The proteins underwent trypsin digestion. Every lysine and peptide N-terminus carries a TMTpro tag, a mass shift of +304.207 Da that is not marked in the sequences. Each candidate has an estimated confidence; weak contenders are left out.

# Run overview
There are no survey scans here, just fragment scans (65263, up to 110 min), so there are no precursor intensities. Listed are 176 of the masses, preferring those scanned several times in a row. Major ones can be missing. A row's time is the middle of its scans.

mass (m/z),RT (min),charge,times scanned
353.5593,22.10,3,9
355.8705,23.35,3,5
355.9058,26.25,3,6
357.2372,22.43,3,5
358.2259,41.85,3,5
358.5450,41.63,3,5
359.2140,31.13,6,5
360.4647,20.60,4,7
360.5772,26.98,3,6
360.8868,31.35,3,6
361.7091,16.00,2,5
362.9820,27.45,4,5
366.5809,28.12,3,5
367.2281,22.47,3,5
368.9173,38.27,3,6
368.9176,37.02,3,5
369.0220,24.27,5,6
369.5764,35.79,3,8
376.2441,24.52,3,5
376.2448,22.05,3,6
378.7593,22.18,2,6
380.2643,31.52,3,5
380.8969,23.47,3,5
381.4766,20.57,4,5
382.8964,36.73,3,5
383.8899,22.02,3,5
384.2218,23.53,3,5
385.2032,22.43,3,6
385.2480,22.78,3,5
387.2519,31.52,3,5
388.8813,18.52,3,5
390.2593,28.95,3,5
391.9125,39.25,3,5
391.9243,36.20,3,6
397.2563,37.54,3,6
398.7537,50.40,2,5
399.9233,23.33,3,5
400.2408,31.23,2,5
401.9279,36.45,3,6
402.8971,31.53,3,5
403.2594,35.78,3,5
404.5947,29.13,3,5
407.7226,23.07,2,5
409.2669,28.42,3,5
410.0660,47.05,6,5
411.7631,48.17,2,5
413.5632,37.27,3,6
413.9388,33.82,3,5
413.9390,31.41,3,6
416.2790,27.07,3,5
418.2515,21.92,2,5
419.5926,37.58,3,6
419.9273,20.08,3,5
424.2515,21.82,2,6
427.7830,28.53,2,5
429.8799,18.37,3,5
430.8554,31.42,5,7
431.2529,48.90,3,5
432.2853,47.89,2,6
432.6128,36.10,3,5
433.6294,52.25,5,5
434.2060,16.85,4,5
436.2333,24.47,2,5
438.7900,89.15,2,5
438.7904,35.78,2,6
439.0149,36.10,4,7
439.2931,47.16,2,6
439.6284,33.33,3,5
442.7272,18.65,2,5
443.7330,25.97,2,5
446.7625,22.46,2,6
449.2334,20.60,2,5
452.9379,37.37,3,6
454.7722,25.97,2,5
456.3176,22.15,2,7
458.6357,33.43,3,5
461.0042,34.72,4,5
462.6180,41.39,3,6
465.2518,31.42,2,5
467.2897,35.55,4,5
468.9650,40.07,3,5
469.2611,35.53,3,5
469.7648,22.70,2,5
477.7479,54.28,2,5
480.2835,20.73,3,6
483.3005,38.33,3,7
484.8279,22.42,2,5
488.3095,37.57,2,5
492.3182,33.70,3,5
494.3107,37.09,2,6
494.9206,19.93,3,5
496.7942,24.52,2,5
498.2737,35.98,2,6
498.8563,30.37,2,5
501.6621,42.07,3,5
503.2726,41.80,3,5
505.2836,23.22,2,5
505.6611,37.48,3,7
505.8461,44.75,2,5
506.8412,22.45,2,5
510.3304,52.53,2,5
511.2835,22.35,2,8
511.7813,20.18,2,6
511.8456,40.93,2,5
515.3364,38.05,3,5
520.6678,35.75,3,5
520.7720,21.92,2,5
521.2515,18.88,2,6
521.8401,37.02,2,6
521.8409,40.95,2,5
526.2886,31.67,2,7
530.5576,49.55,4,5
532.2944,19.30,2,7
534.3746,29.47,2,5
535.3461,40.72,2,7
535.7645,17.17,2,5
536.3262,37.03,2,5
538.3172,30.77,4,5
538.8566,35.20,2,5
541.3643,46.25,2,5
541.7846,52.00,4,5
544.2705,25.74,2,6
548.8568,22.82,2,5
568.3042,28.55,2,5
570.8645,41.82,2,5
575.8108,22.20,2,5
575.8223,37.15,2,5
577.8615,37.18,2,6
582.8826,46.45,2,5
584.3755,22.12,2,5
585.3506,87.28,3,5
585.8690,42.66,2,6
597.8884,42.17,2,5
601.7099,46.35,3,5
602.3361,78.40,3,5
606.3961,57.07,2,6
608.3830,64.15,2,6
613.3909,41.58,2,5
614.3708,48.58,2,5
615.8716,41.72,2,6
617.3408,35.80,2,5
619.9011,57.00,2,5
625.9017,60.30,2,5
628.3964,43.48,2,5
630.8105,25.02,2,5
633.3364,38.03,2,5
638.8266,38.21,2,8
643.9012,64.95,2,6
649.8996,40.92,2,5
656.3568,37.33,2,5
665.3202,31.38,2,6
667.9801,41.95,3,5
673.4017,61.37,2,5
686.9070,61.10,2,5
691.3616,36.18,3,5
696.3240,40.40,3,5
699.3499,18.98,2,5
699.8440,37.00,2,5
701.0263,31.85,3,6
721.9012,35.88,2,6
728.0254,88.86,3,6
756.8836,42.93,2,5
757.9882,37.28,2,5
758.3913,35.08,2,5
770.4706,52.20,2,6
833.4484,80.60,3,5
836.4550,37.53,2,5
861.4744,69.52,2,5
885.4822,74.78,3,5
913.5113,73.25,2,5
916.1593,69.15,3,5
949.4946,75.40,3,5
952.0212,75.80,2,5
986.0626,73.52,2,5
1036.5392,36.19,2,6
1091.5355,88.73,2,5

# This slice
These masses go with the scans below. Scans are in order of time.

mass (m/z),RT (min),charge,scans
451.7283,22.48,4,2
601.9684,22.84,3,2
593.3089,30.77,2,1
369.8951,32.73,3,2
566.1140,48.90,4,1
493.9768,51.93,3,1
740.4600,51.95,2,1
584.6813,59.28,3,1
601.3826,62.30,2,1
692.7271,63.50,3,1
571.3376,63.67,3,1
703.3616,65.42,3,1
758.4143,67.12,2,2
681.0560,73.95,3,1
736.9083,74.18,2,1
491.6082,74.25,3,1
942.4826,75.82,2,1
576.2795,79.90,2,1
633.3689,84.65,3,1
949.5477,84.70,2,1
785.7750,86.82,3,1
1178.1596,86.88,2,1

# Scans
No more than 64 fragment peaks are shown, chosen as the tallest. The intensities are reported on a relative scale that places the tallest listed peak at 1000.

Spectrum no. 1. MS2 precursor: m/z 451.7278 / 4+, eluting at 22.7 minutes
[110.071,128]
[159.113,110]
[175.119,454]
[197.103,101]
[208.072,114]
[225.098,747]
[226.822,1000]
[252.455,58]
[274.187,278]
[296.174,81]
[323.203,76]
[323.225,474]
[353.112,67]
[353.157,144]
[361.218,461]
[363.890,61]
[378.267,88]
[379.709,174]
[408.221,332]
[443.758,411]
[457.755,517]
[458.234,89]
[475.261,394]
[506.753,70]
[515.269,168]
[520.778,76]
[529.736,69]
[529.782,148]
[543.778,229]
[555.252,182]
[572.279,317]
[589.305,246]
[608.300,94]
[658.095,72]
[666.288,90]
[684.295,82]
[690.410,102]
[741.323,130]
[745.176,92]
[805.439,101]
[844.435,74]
Call: SHQTGVN[+0.9840]GENNSVR
Reliability: confident
Ions assigned:
- y1+, 175.119
- y2+, 274.187
- y3+, 361.218
- y4+, 475.261
- y5+, 589.305
- b4++, 379.709
- b5++, 408.221
- b6++, 457.755
- b7++, 515.269
- b8++, 543.778
- b9++, 608.300
- y4-NH3+, 458.234
- y5-NH3+, 572.279
- b7-NH3++, 506.753
- imm(H), 110.071

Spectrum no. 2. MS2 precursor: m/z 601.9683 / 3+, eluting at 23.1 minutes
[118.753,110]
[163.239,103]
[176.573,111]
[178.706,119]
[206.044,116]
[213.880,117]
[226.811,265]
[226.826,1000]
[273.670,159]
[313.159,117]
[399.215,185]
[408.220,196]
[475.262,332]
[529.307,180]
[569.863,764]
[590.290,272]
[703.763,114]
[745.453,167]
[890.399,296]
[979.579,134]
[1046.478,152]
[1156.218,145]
Call: SHQTGVNGEN[+0.9840]NSVR
Reliability: fairly confident
Ions assigned:
- y4+, 475.262
- y5+, 590.290
- y8+, 890.399
- y10+, 1046.478
- b2+, 529.307
- b5++, 408.220
- b5-H2O++, 399.215

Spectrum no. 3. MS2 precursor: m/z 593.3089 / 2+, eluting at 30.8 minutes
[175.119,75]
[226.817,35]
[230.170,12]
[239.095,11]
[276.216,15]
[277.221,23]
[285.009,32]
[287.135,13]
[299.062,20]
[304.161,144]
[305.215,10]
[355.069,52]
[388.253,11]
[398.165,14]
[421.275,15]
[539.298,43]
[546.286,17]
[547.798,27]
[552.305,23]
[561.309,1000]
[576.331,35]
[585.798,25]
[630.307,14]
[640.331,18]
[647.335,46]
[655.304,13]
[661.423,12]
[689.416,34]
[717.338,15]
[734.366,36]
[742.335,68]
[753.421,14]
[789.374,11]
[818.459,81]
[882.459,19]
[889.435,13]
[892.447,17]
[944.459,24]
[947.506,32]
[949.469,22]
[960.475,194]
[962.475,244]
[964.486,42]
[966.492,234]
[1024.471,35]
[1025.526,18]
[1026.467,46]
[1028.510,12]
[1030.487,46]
Call: M[+15.9949]STIEER
Reliability: fairly confident
Ions assigned:
- y1+, 175.119
- y2+, 304.161
- y4+, 546.286
- y5+, 647.335
- y6+, 734.366
- b3+, 640.331
- b4+, 753.421
- b5+, 882.459
- y2-NH3+, 287.135
- y5-NH3+, 630.307
- y6-NH3+, 717.338
- b3-CH4SO+, 576.331
- b4-CH4SO+, 689.416
- b5-CH4SO+, 818.459
- precursor-CH4SO++, 561.309
- whole tag, 305.215

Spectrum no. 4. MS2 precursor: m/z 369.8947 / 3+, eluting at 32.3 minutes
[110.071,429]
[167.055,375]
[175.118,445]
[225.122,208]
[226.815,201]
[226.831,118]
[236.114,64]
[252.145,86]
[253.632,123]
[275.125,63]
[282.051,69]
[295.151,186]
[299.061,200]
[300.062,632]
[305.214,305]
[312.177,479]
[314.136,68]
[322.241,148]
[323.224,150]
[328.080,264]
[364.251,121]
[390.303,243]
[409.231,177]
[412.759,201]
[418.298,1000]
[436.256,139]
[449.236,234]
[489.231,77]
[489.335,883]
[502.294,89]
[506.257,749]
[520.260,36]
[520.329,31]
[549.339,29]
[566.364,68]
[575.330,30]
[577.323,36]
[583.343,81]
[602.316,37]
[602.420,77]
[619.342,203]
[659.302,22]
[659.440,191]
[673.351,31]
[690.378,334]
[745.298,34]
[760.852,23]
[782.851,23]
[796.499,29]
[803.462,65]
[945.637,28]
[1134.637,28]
Call: IALGHHR
Reliability: fairly confident
Ions assigned:
- y1+, 175.118
- y2+, 312.177
- y3+, 449.236
- y3++, 225.122
- y4+, 506.257
- y4++, 253.632
- y5+, 619.342
- y6+, 690.378
- b1+, 418.298
- b2+, 489.335
- b3+, 602.420
- b4+, 659.440
- b5+, 796.499
- y2-NH3+, 295.151
- y4-NH3+, 489.231
- y5-NH3+, 602.316
- y6-NH3+, 673.351
- a1+, 390.303
- internal-HH, 275.125
- imm(H), 110.071
- whole tag, 305.214

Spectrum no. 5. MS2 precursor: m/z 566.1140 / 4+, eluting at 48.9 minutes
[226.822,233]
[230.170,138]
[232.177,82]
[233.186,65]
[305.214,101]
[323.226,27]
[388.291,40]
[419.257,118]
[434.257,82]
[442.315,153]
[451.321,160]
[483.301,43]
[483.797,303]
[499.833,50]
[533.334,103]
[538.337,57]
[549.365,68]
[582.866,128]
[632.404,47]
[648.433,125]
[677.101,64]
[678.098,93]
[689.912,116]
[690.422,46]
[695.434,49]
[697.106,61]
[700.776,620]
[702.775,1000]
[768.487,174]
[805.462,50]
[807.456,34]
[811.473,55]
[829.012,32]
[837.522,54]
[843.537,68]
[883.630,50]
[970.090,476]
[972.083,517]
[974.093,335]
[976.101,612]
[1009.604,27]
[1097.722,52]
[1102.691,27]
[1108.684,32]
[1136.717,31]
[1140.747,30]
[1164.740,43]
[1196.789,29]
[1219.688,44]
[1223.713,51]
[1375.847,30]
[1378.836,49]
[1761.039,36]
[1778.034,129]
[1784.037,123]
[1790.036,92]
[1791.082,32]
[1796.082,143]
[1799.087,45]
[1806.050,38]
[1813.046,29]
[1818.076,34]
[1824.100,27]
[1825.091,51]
Call: NKDVVVDKK
Reliability: confident
Ions assigned:
- y1+, 451.321
- y2+, 883.630
- y2++, 442.315
- y3++, 499.833
- y4+, 1097.722
- y4++, 549.365
- y5+, 1196.789
- y6++, 648.433
- b1+, 419.257
- b3++, 483.797
- b4++, 533.334
- b5+, 1164.740
- b5++, 582.866
- b6++, 632.404
- b7+, 1378.836
- b7++, 689.912
- whole tag, 305.214

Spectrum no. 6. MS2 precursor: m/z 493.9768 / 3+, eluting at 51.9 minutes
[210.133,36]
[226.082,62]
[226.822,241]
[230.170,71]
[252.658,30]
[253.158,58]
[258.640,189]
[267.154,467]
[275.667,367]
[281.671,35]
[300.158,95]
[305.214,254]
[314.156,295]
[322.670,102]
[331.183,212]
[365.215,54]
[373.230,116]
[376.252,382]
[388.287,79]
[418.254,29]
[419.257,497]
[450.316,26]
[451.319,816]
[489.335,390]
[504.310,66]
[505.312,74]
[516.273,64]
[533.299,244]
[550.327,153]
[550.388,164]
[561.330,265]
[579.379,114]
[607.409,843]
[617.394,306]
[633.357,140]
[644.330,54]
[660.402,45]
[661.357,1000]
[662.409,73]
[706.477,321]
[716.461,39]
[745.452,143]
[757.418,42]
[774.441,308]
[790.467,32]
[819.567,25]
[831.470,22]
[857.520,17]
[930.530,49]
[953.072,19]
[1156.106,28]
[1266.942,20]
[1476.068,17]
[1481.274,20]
Call: NNQLVGVK
Reliability: confident
Ions assigned:
- y1+, 451.319
- y2+, 550.388
- y3+, 607.409
- y4+, 706.477
- y5+, 819.567
- b1+, 419.257
- b2+, 533.299
- b3+, 661.357
- b4+, 774.441
- b6+, 930.530
- b2-NH3+, 516.273
- b3-NH3+, 644.330
- b4-NH3+, 757.418
- a3+, 633.357
- whole tag, 305.214

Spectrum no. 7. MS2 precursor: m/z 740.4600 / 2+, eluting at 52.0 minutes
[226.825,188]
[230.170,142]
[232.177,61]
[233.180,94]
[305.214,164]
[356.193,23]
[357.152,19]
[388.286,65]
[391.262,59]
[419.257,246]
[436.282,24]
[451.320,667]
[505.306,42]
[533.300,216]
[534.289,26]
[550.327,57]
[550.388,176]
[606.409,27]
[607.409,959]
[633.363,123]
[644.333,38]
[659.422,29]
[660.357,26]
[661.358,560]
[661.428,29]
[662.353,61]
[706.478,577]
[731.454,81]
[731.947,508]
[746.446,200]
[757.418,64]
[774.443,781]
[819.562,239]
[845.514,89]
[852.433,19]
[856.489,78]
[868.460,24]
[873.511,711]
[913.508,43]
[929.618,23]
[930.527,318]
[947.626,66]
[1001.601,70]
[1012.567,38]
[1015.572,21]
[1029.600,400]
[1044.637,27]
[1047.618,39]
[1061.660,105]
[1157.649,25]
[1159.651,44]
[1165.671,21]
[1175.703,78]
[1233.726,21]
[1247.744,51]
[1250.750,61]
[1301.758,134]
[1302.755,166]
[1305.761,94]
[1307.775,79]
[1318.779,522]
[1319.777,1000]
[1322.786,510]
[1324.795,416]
The same neutral mass as scan 6, at another charge and at about the same time. Shared peaks include scan 6's b3+, b4+, b6+, y1+, y2+, y3+, y4+ and y5+.
Call: NNQLVGVK
Reliability: confident
Ions assigned:
- y1+, 451.320
- y2+, 550.388
- y3+, 607.409
- y4+, 706.478
- y5+, 819.562
- y6+, 947.626
- y7+, 1061.660
- b1+, 419.257
- b2+, 533.300
- b3+, 661.358
- b4+, 774.443
- b5+, 873.511
- b6+, 930.527
- b7+, 1029.600
- y7-NH3+, 1044.637
- b3-NH3+, 644.333
- b4-NH3+, 757.418
- b5-NH3+, 856.489
- b6-NH3+, 913.508
- b7-NH3+, 1012.567
- a1+, 391.262
- a2+, 505.306
- a3+, 633.363
- a4+, 746.446
- a5+, 845.514
- a7+, 1001.601
- precursor-H2O++, 731.454
- precursor-NH3++, 731.947
- internal-NQL, 356.193
- whole tag, 305.214

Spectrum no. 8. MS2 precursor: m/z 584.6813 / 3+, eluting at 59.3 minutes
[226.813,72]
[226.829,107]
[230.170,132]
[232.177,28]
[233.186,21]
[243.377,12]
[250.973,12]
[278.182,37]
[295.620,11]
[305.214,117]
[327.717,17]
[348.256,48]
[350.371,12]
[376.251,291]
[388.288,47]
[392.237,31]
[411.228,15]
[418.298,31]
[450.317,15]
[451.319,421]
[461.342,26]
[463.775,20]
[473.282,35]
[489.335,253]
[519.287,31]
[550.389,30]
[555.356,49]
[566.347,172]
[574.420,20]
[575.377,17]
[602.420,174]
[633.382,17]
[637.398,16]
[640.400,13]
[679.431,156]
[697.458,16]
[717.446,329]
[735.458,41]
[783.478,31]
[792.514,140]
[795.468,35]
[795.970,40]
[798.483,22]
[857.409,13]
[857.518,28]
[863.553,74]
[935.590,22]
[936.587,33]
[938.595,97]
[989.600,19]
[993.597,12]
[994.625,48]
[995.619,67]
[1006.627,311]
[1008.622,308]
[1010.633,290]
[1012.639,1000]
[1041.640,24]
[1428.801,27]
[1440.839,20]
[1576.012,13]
Call: LHVEGNTFVK
Reliability: fairly confident
Ions assigned:
- y1+, 451.319
- y2+, 550.389
- y3+, 697.458
- b1+, 418.298
- b2+, 555.356
- b2++, 278.182
- b3++, 327.717
- b4++, 392.237
- b7-H2O++, 519.287
- whole tag, 305.214

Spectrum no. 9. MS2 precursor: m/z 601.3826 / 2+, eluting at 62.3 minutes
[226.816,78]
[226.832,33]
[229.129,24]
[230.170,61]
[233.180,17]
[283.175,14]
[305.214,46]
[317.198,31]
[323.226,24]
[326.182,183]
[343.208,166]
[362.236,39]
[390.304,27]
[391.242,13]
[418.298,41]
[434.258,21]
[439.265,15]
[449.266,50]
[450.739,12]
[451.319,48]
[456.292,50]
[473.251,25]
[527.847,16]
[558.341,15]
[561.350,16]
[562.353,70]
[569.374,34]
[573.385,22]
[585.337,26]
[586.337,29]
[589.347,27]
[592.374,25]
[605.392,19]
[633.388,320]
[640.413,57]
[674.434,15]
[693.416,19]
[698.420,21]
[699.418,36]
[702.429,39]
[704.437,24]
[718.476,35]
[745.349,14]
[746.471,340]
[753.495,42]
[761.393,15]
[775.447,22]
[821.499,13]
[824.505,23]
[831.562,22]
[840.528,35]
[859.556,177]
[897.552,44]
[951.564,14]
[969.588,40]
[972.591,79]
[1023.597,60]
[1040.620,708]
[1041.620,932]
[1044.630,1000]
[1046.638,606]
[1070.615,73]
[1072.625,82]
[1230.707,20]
Call: IGVTALPRA
Reliability: tentative
Ions assigned:
- y3+, 343.208
- y4+, 456.292
- b1+, 418.298
- b5+, 746.471
- b6+, 859.556
- y2-NH3+, 229.129
- y3-NH3+, 326.182
- y4-NH3+, 439.265
- a1+, 390.304
- a5+, 718.476
- a6+, 831.562
- precursor-H2O++, 592.374
- whole tag, 305.214

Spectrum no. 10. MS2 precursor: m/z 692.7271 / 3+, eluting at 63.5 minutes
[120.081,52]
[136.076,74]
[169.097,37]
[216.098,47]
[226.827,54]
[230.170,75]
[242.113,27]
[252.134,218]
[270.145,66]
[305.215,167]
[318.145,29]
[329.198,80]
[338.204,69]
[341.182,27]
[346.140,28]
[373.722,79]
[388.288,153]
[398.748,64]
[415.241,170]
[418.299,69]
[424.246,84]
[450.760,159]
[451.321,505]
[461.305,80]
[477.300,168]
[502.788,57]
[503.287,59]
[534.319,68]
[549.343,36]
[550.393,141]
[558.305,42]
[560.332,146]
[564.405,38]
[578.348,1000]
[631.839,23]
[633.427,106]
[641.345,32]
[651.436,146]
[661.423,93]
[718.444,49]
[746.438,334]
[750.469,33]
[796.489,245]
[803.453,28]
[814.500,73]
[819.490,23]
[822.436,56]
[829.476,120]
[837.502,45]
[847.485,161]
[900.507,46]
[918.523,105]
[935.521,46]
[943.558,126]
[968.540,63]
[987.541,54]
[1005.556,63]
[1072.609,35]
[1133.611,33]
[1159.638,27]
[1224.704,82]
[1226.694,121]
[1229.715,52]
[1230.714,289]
Call: no confident match

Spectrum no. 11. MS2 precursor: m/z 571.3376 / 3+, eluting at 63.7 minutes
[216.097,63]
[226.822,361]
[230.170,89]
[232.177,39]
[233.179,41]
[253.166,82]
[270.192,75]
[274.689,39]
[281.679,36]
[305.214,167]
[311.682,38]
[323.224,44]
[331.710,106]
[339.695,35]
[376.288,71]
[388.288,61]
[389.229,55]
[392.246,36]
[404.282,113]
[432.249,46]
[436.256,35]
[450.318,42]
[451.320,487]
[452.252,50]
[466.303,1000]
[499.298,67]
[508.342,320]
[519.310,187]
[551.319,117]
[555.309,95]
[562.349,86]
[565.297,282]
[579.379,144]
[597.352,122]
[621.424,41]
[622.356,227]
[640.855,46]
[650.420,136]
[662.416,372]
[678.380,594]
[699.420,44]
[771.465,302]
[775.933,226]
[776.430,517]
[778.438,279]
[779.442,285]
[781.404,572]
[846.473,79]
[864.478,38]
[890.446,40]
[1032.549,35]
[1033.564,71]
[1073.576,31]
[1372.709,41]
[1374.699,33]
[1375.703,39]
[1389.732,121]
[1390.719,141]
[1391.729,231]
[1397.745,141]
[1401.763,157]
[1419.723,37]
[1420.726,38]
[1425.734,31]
Call: VDFDLRPGGK
Reliability: confident
Ions assigned:
- y1+, 451.320
- y2+, 508.342
- y4+, 662.416
- y4++, 331.710
- y6++, 466.303
- y8++, 597.352
- b1+, 404.282
- b2+, 519.310
- b4+, 781.404
- b6-NH3+, 1033.564
- a1+, 376.288
- whole tag, 305.214

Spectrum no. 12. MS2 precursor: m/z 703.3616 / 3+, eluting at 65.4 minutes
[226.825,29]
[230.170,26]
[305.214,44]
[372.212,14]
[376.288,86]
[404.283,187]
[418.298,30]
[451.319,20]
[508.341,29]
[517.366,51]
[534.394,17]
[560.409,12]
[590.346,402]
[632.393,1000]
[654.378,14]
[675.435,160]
Call: TTFFDNGFNDHGK
Reliability: leaning
Ions assigned:
- y1+, 451.319
- y2+, 508.341
- b3+, 654.378
- whole tag, 305.214

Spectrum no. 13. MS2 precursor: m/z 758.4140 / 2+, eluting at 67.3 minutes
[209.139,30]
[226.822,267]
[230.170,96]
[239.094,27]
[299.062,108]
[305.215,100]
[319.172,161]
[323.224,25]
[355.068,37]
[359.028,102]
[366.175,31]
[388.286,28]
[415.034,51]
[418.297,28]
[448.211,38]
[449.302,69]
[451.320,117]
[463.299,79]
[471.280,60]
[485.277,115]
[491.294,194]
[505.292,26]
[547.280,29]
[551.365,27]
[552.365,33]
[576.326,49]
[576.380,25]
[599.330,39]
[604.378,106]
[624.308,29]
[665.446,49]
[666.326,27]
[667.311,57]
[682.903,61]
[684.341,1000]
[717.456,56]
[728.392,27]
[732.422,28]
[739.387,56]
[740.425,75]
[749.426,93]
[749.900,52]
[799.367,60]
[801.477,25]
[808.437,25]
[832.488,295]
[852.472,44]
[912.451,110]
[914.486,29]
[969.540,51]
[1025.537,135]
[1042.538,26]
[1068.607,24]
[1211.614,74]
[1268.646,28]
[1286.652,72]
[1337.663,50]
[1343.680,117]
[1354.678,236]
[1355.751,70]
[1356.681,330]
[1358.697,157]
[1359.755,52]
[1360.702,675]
Call: WILDHVEGSR
Reliability: confident
Ions assigned:
- y3+, 319.172
- y4+, 448.211
- y5+, 547.280
- y6+, 684.341
- y7+, 799.367
- y8+, 912.451
- y9+, 1025.537
- b1+, 491.294
- b2+, 604.378
- b3+, 717.456
- b4+, 832.488
- b5+, 969.540
- b5++, 485.277
- b6+, 1068.607
- b7++, 599.330
- y6-H2O+, 666.326
- y6-NH3+, 667.311
- a1+, 463.299
- a2+, 576.380
- precursor-NH3++, 749.900
- internal-LDH, 366.175
- whole tag, 305.215

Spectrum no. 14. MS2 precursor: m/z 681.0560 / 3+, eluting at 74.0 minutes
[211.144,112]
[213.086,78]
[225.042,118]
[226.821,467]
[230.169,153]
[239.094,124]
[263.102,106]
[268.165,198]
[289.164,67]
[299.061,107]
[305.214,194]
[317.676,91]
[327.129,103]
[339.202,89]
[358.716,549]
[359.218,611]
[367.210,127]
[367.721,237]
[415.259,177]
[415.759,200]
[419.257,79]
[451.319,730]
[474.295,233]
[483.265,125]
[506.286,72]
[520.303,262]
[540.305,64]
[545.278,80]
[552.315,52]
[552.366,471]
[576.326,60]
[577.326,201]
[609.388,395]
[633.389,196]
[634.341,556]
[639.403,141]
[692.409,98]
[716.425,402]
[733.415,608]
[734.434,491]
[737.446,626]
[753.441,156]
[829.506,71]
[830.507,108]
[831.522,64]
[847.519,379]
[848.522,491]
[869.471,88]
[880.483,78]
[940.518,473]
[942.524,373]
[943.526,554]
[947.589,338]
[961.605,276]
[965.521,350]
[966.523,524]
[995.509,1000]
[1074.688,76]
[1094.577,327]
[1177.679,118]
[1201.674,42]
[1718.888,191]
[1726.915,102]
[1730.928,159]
Call: NSAGVFDVPIGAGTK
Reliability: confident
Ions assigned:
- y1+, 451.319
- y2+, 552.366
- y3+, 609.388
- y5+, 737.446
- y7+, 947.589
- y7++, 474.295
- b1+, 419.257
- b2+, 506.286
- b3+, 577.326
- b4+, 634.341
- b5+, 733.415
- b6+, 880.483
- b7+, 995.509
- b8+, 1094.577
- internal-PIG, 268.165
- internal-PIGA, 339.202
- whole tag, 305.214
Looks chimeric with: SQITIILPDNSTK (3+), giving b2+ 520.303, b3+ 633.389, y3+ 639.403, b4+ 734.434, y4+ 753.441, b5+ 847.519, y6+ 965.521

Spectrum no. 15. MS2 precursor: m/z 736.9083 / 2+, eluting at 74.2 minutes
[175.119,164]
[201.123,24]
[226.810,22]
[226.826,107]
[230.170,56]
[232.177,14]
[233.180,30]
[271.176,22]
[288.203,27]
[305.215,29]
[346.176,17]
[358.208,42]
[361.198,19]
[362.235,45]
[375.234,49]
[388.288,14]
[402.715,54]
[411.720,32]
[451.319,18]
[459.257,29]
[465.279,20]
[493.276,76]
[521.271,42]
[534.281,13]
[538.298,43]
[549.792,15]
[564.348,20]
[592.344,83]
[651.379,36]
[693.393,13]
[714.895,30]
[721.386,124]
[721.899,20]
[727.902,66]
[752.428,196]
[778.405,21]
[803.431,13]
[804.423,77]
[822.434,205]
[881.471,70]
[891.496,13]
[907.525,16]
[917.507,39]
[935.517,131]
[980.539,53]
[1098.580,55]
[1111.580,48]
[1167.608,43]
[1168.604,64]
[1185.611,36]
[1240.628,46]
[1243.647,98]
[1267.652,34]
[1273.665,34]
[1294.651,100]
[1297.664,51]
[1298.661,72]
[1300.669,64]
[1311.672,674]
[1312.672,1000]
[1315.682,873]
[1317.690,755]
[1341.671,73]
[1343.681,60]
Call: GMVETLYSIR
Reliability: confident
Ions assigned:
- y1+, 175.119
- y2+, 288.203
- y3+, 375.234
- y4+, 538.298
- y5+, 651.379
- y6+, 752.428
- y7+, 881.471
- y8+, 980.539
- y9+, 1111.580
- b1+, 362.235
- b2+, 493.276
- b3+, 592.344
- b4+, 721.386
- b5+, 822.434
- b6+, 935.517
- b7+, 1098.580
- b8+, 1185.611
- y2-NH3+, 271.176
- y3-NH3+, 358.208
- y4-NH3+, 521.271
- b5-H2O+, 804.423
- b6-H2O+, 917.507
- b8-H2O+, 1167.608
- a2+, 465.279
- a3+, 564.348
- a4+, 693.393
- a6+, 907.525
- precursor-H2O++, 727.902
- whole tag, 305.215

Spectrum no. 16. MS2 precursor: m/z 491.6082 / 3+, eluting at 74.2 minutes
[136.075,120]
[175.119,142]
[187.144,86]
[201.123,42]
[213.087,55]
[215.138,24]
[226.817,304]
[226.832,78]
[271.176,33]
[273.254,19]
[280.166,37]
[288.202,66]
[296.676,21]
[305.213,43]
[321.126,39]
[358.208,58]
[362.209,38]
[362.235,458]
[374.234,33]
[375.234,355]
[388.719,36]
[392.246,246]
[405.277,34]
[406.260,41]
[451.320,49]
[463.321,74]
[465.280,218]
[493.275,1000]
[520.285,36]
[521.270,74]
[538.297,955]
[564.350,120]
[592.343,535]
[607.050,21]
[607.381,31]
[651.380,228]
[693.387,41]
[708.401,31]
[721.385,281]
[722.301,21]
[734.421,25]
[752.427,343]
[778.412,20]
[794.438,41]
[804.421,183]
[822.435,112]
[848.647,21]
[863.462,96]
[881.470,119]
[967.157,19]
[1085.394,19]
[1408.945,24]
Same neutral mass as scan 15, at another charge and at about the same time. The peaks in common include scan 15's b5+, y1+, y2+, y3+, y4+, y5+, y6+ and y7+.
Call: GMVETLYSIR
Reliability: confident
Ions assigned:
- y1+, 175.119
- y2+, 288.202
- y3+, 375.234
- y4+, 538.297
- y5+, 651.380
- y6+, 752.427
- y7+, 881.470
- b1+, 362.235
- b2+, 493.275
- b3+, 592.343
- b4+, 721.385
- b5+, 822.435
- y2-NH3+, 271.176
- y3-NH3+, 358.208
- y4-H2O+, 520.285
- y4-NH3+, 521.270
- y6-H2O+, 734.421
- y7-H2O+, 863.462
- b5-H2O+, 804.421
- a2+, 465.280
- a3+, 564.350
- a4+, 693.387
- a5+, 794.438
- internal-TL-CO, 187.144
- internal-SI, 201.123
- internal-TL, 215.138
- imm(Y), 136.075
- whole tag, 305.213

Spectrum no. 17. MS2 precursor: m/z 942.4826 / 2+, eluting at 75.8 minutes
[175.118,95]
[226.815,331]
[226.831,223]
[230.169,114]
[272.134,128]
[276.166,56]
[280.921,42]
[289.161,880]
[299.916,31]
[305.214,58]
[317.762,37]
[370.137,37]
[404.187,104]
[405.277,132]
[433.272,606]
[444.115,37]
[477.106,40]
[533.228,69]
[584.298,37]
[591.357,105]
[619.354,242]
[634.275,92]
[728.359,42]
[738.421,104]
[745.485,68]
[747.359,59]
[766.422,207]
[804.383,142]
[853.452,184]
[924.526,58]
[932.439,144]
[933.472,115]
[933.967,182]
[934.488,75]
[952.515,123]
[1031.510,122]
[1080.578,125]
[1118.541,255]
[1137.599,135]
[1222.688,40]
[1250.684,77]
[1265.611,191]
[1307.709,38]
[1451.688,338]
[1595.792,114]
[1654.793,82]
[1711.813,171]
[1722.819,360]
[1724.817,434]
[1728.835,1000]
Call: QWFSVQGITEDNR
Reliability: confident
Ions assigned:
- y1+, 175.118
- y2+, 289.161
- y3+, 404.187
- y4+, 533.228
- y5+, 634.275
- y6+, 747.359
- y7+, 804.383
- y8+, 932.439
- y9+, 1031.510
- y10+, 1118.541
- y11+, 1265.611
- y12+, 1451.688
- b1+, 433.272
- b2+, 619.354
- b3+, 766.422
- b4+, 853.452
- b5+, 952.515
- b6+, 1080.578
- b7+, 1137.599
- b8+, 1250.684
- b11+, 1595.792
- y2-NH3+, 272.134
- a1+, 405.277
- a2+, 591.357
- a3+, 738.421
- a5+, 924.526
- a8+, 1222.688
- precursor-H2O++, 933.472
- precursor-NH3++, 933.967
- whole tag, 305.214

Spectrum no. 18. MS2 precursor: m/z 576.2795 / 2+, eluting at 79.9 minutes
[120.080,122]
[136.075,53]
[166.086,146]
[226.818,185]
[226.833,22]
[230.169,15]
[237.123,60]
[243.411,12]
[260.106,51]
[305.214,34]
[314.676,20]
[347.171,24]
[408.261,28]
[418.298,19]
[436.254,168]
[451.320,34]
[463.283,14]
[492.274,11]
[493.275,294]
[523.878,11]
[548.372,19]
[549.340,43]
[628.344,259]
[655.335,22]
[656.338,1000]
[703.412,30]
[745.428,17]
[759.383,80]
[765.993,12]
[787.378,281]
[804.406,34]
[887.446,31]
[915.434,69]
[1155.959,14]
Call: MGYMQAF
Reliability: confident
Ions assigned:
- y1+, 166.086
- y2+, 237.123
- b1+, 436.254
- b2+, 493.275
- b3+, 656.338
- b4+, 787.378
- b5+, 915.434
- y3-H2O+, 347.171
- a1+, 408.261
- a3+, 628.344
- a4+, 759.383
- a5+, 887.446
- internal-MQ, 260.106
- imm(F), 120.080
- imm(Y), 136.075
- whole tag, 305.214

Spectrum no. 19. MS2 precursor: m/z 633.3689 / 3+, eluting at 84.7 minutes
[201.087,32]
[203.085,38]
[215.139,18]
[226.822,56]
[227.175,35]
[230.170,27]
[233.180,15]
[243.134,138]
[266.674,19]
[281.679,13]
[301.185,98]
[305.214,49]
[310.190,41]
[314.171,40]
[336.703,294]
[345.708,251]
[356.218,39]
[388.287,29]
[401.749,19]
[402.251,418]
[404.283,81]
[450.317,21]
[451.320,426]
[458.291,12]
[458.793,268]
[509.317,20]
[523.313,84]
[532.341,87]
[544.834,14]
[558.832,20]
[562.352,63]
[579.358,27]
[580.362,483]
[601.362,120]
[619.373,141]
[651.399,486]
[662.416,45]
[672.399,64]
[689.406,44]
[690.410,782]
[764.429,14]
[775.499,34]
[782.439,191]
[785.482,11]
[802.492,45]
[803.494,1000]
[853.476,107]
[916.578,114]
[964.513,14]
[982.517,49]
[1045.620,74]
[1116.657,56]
Call: VQSALLEAMAEK
Reliability: confident
Ions assigned:
- y1+, 451.320
- y2+, 580.362
- y3+, 651.399
- y4+, 782.439
- y5+, 853.476
- y6+, 982.517
- b1+, 404.283
- b2+, 532.341
- b3+, 619.373
- b4+, 690.410
- b5+, 803.494
- b6+, 916.578
- b7+, 1045.620
- b8+, 1116.657
- y2-H2O+, 562.352
- y2-H2O++, 281.679
- y4-H2O+, 764.429
- y6-H2O+, 964.513
- b3-H2O+, 601.362
- b4-H2O+, 672.399
- b5-H2O+, 785.482
- a4+, 662.416
- a5+, 775.499
- internal-EA, 201.087
- internal-AM, 203.085
- internal-LE-CO, 215.139
- internal-LL, 227.175
- internal-LE, 243.134
- internal-LEA, 314.171
- internal-LLE, 356.218
- whole tag, 305.214

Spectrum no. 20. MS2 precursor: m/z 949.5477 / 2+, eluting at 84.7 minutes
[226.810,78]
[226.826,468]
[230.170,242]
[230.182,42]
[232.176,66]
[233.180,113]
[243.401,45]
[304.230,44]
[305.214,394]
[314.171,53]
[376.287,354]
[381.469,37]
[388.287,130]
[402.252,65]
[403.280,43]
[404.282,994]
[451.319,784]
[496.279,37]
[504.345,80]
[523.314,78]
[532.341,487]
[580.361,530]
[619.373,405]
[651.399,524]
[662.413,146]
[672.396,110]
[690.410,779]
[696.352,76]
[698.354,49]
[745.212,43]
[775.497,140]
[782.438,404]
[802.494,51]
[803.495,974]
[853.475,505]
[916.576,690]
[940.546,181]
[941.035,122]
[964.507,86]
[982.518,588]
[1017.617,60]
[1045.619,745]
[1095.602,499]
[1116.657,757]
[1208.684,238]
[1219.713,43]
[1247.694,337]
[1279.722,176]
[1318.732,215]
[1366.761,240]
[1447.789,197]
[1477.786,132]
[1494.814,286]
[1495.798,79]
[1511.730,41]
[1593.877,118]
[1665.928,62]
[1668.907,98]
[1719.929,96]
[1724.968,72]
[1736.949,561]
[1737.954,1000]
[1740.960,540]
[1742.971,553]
Same neutral mass as scan 19, at another charge and at about the same time. Recurring here: that scan's b7+, b8+, y1+, y2+, y3+, y4+, y5+ and y6+.
Call: VQSALLEAMAEK
Reliability: confident
Ions assigned:
- y1+, 451.319
- y2+, 580.361
- y3+, 651.399
- y4+, 782.438
- y5+, 853.475
- y6+, 982.518
- y7+, 1095.602
- y8+, 1208.684
- y9+, 1279.722
- y10+, 1366.761
- y11+, 1494.814
- b1+, 404.282
- b2+, 532.341
- b3+, 619.373
- b4+, 690.410
- b5+, 803.495
- b6+, 916.576
- b7+, 1045.619
- b8+, 1116.657
- b9+, 1247.694
- b10+, 1318.732
- b11+, 1447.789
- y6-H2O+, 964.507
- y11-NH3+, 1477.786
- b4-H2O+, 672.396
- a1+, 376.287
- a2+, 504.345
- a4+, 662.413
- a5+, 775.497
- precursor-H2O++, 940.546
- precursor-NH3++, 941.035
- internal-LEA, 314.171
- whole tag, 305.214

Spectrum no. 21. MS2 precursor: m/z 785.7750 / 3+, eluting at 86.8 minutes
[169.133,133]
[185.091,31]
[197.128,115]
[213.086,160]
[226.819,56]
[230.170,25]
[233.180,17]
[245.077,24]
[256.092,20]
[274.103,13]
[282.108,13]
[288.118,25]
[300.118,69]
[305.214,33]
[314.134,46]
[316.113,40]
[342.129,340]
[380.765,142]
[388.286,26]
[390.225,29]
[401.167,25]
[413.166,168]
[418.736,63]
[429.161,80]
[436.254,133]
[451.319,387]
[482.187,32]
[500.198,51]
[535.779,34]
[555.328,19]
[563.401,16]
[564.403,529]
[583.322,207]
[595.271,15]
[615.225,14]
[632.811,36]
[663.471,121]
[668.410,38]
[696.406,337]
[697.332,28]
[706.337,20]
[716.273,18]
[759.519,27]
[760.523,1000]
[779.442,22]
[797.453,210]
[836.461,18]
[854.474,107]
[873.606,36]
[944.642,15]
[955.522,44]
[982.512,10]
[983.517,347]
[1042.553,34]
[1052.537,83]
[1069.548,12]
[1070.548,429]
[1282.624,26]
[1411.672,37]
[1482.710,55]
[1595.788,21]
Call: MFITGESPDEALPVLK
Reliability: confident
Ions assigned:
- y1+, 451.319
- y2+, 564.403
- y3+, 663.471
- y4+, 760.523
- y4++, 380.765
- y5+, 873.606
- y6+, 944.642
- b1+, 436.254
- b2+, 583.322
- b3+, 696.406
- b4+, 797.453
- b5+, 854.474
- b6+, 983.517
- b7+, 1070.548
- b9+, 1282.624
- b10+, 1411.672
- b11+, 1482.710
- b12+, 1595.788
- b4-H2O+, 779.442
- b5-H2O+, 836.461
- b7-H2O+, 1052.537
- a2+, 555.328
- a3+, 668.410
- a6+, 955.522
- a7+, 1042.553
- internal-PV-CO, 169.133
- internal-SP, 185.091
- internal-PV, 197.128
- internal-PD, 213.086
- internal-DE, 245.077
- internal-GES-H2O, 256.092
- internal-GES, 274.103
- internal-SPD-H2O, 282.108
- internal-TGE, 288.118
- internal-SPD, 300.118
- internal-ESP, 314.134
- internal-DEA, 316.113
- internal-PDE, 342.129
- internal-PDEA, 413.166
- internal-ESPD, 429.161
- whole tag, 305.214

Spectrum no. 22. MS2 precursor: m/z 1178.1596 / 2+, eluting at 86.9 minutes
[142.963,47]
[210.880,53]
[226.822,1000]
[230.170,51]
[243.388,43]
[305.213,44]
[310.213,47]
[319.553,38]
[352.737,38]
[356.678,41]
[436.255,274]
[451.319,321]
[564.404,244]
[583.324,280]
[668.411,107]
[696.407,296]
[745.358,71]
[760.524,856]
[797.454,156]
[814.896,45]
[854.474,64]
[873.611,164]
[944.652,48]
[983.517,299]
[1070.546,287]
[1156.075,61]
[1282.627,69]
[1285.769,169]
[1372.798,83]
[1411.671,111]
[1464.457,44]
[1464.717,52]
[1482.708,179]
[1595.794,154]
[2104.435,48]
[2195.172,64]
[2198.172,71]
The same neutral mass as scan 21, at another charge and at about the same time. The peaks in common include scan 21's b10+, b11+, b12+, y1+, y2+, y4+, y5+ and y6+.
Call: MFITGESPDEALPVLK
Reliability: confident
Ions assigned:
- y1+, 451.319
- y2+, 564.404
- y4+, 760.524
- y5+, 873.611
- y6+, 944.652
- y9+, 1285.769
- y10+, 1372.798
- b1+, 436.255
- b2+, 583.324
- b3+, 696.407
- b4+, 797.454
- b5+, 854.474
- b6+, 983.517
- b7+, 1070.546
- b9+, 1282.627
- b10+, 1411.671
- b11+, 1482.708
- b12+, 1595.794
- a3+, 668.411
- internal-LPV, 310.213
- whole tag, 305.213

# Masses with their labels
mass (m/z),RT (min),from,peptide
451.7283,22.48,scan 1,SHQTGVN[+0.9840]GENNSVR
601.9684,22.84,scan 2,SHQTGVNGEN[+0.9840]NSVR
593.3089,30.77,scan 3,M[+15.9949]STIEER
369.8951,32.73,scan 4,IALGHHR
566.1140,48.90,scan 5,NKDVVVDKK
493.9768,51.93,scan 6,NNQLVGVK
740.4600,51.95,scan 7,NNQLVGVK
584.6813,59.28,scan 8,LHVEGNTFVK
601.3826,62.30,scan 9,IGVTALPRA (only a guess)
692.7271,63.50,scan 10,unassigned
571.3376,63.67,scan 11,VDFDLRPGGK
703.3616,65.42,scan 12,TTFFDNGFNDHGK (uncertain)
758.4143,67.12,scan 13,WILDHVEGSR
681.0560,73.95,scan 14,NSAGVFDVPIGAGTK
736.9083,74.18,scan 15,GMVETLYSIR
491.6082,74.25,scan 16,GMVETLYSIR
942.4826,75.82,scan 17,QWFSVQGITEDNR
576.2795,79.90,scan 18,MGYMQAF
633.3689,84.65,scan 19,VQSALLEAMAEK
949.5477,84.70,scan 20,VQSALLEAMAEK
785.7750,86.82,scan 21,MFITGESPDEALPVLK
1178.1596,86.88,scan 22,MFITGESPDEALPVLK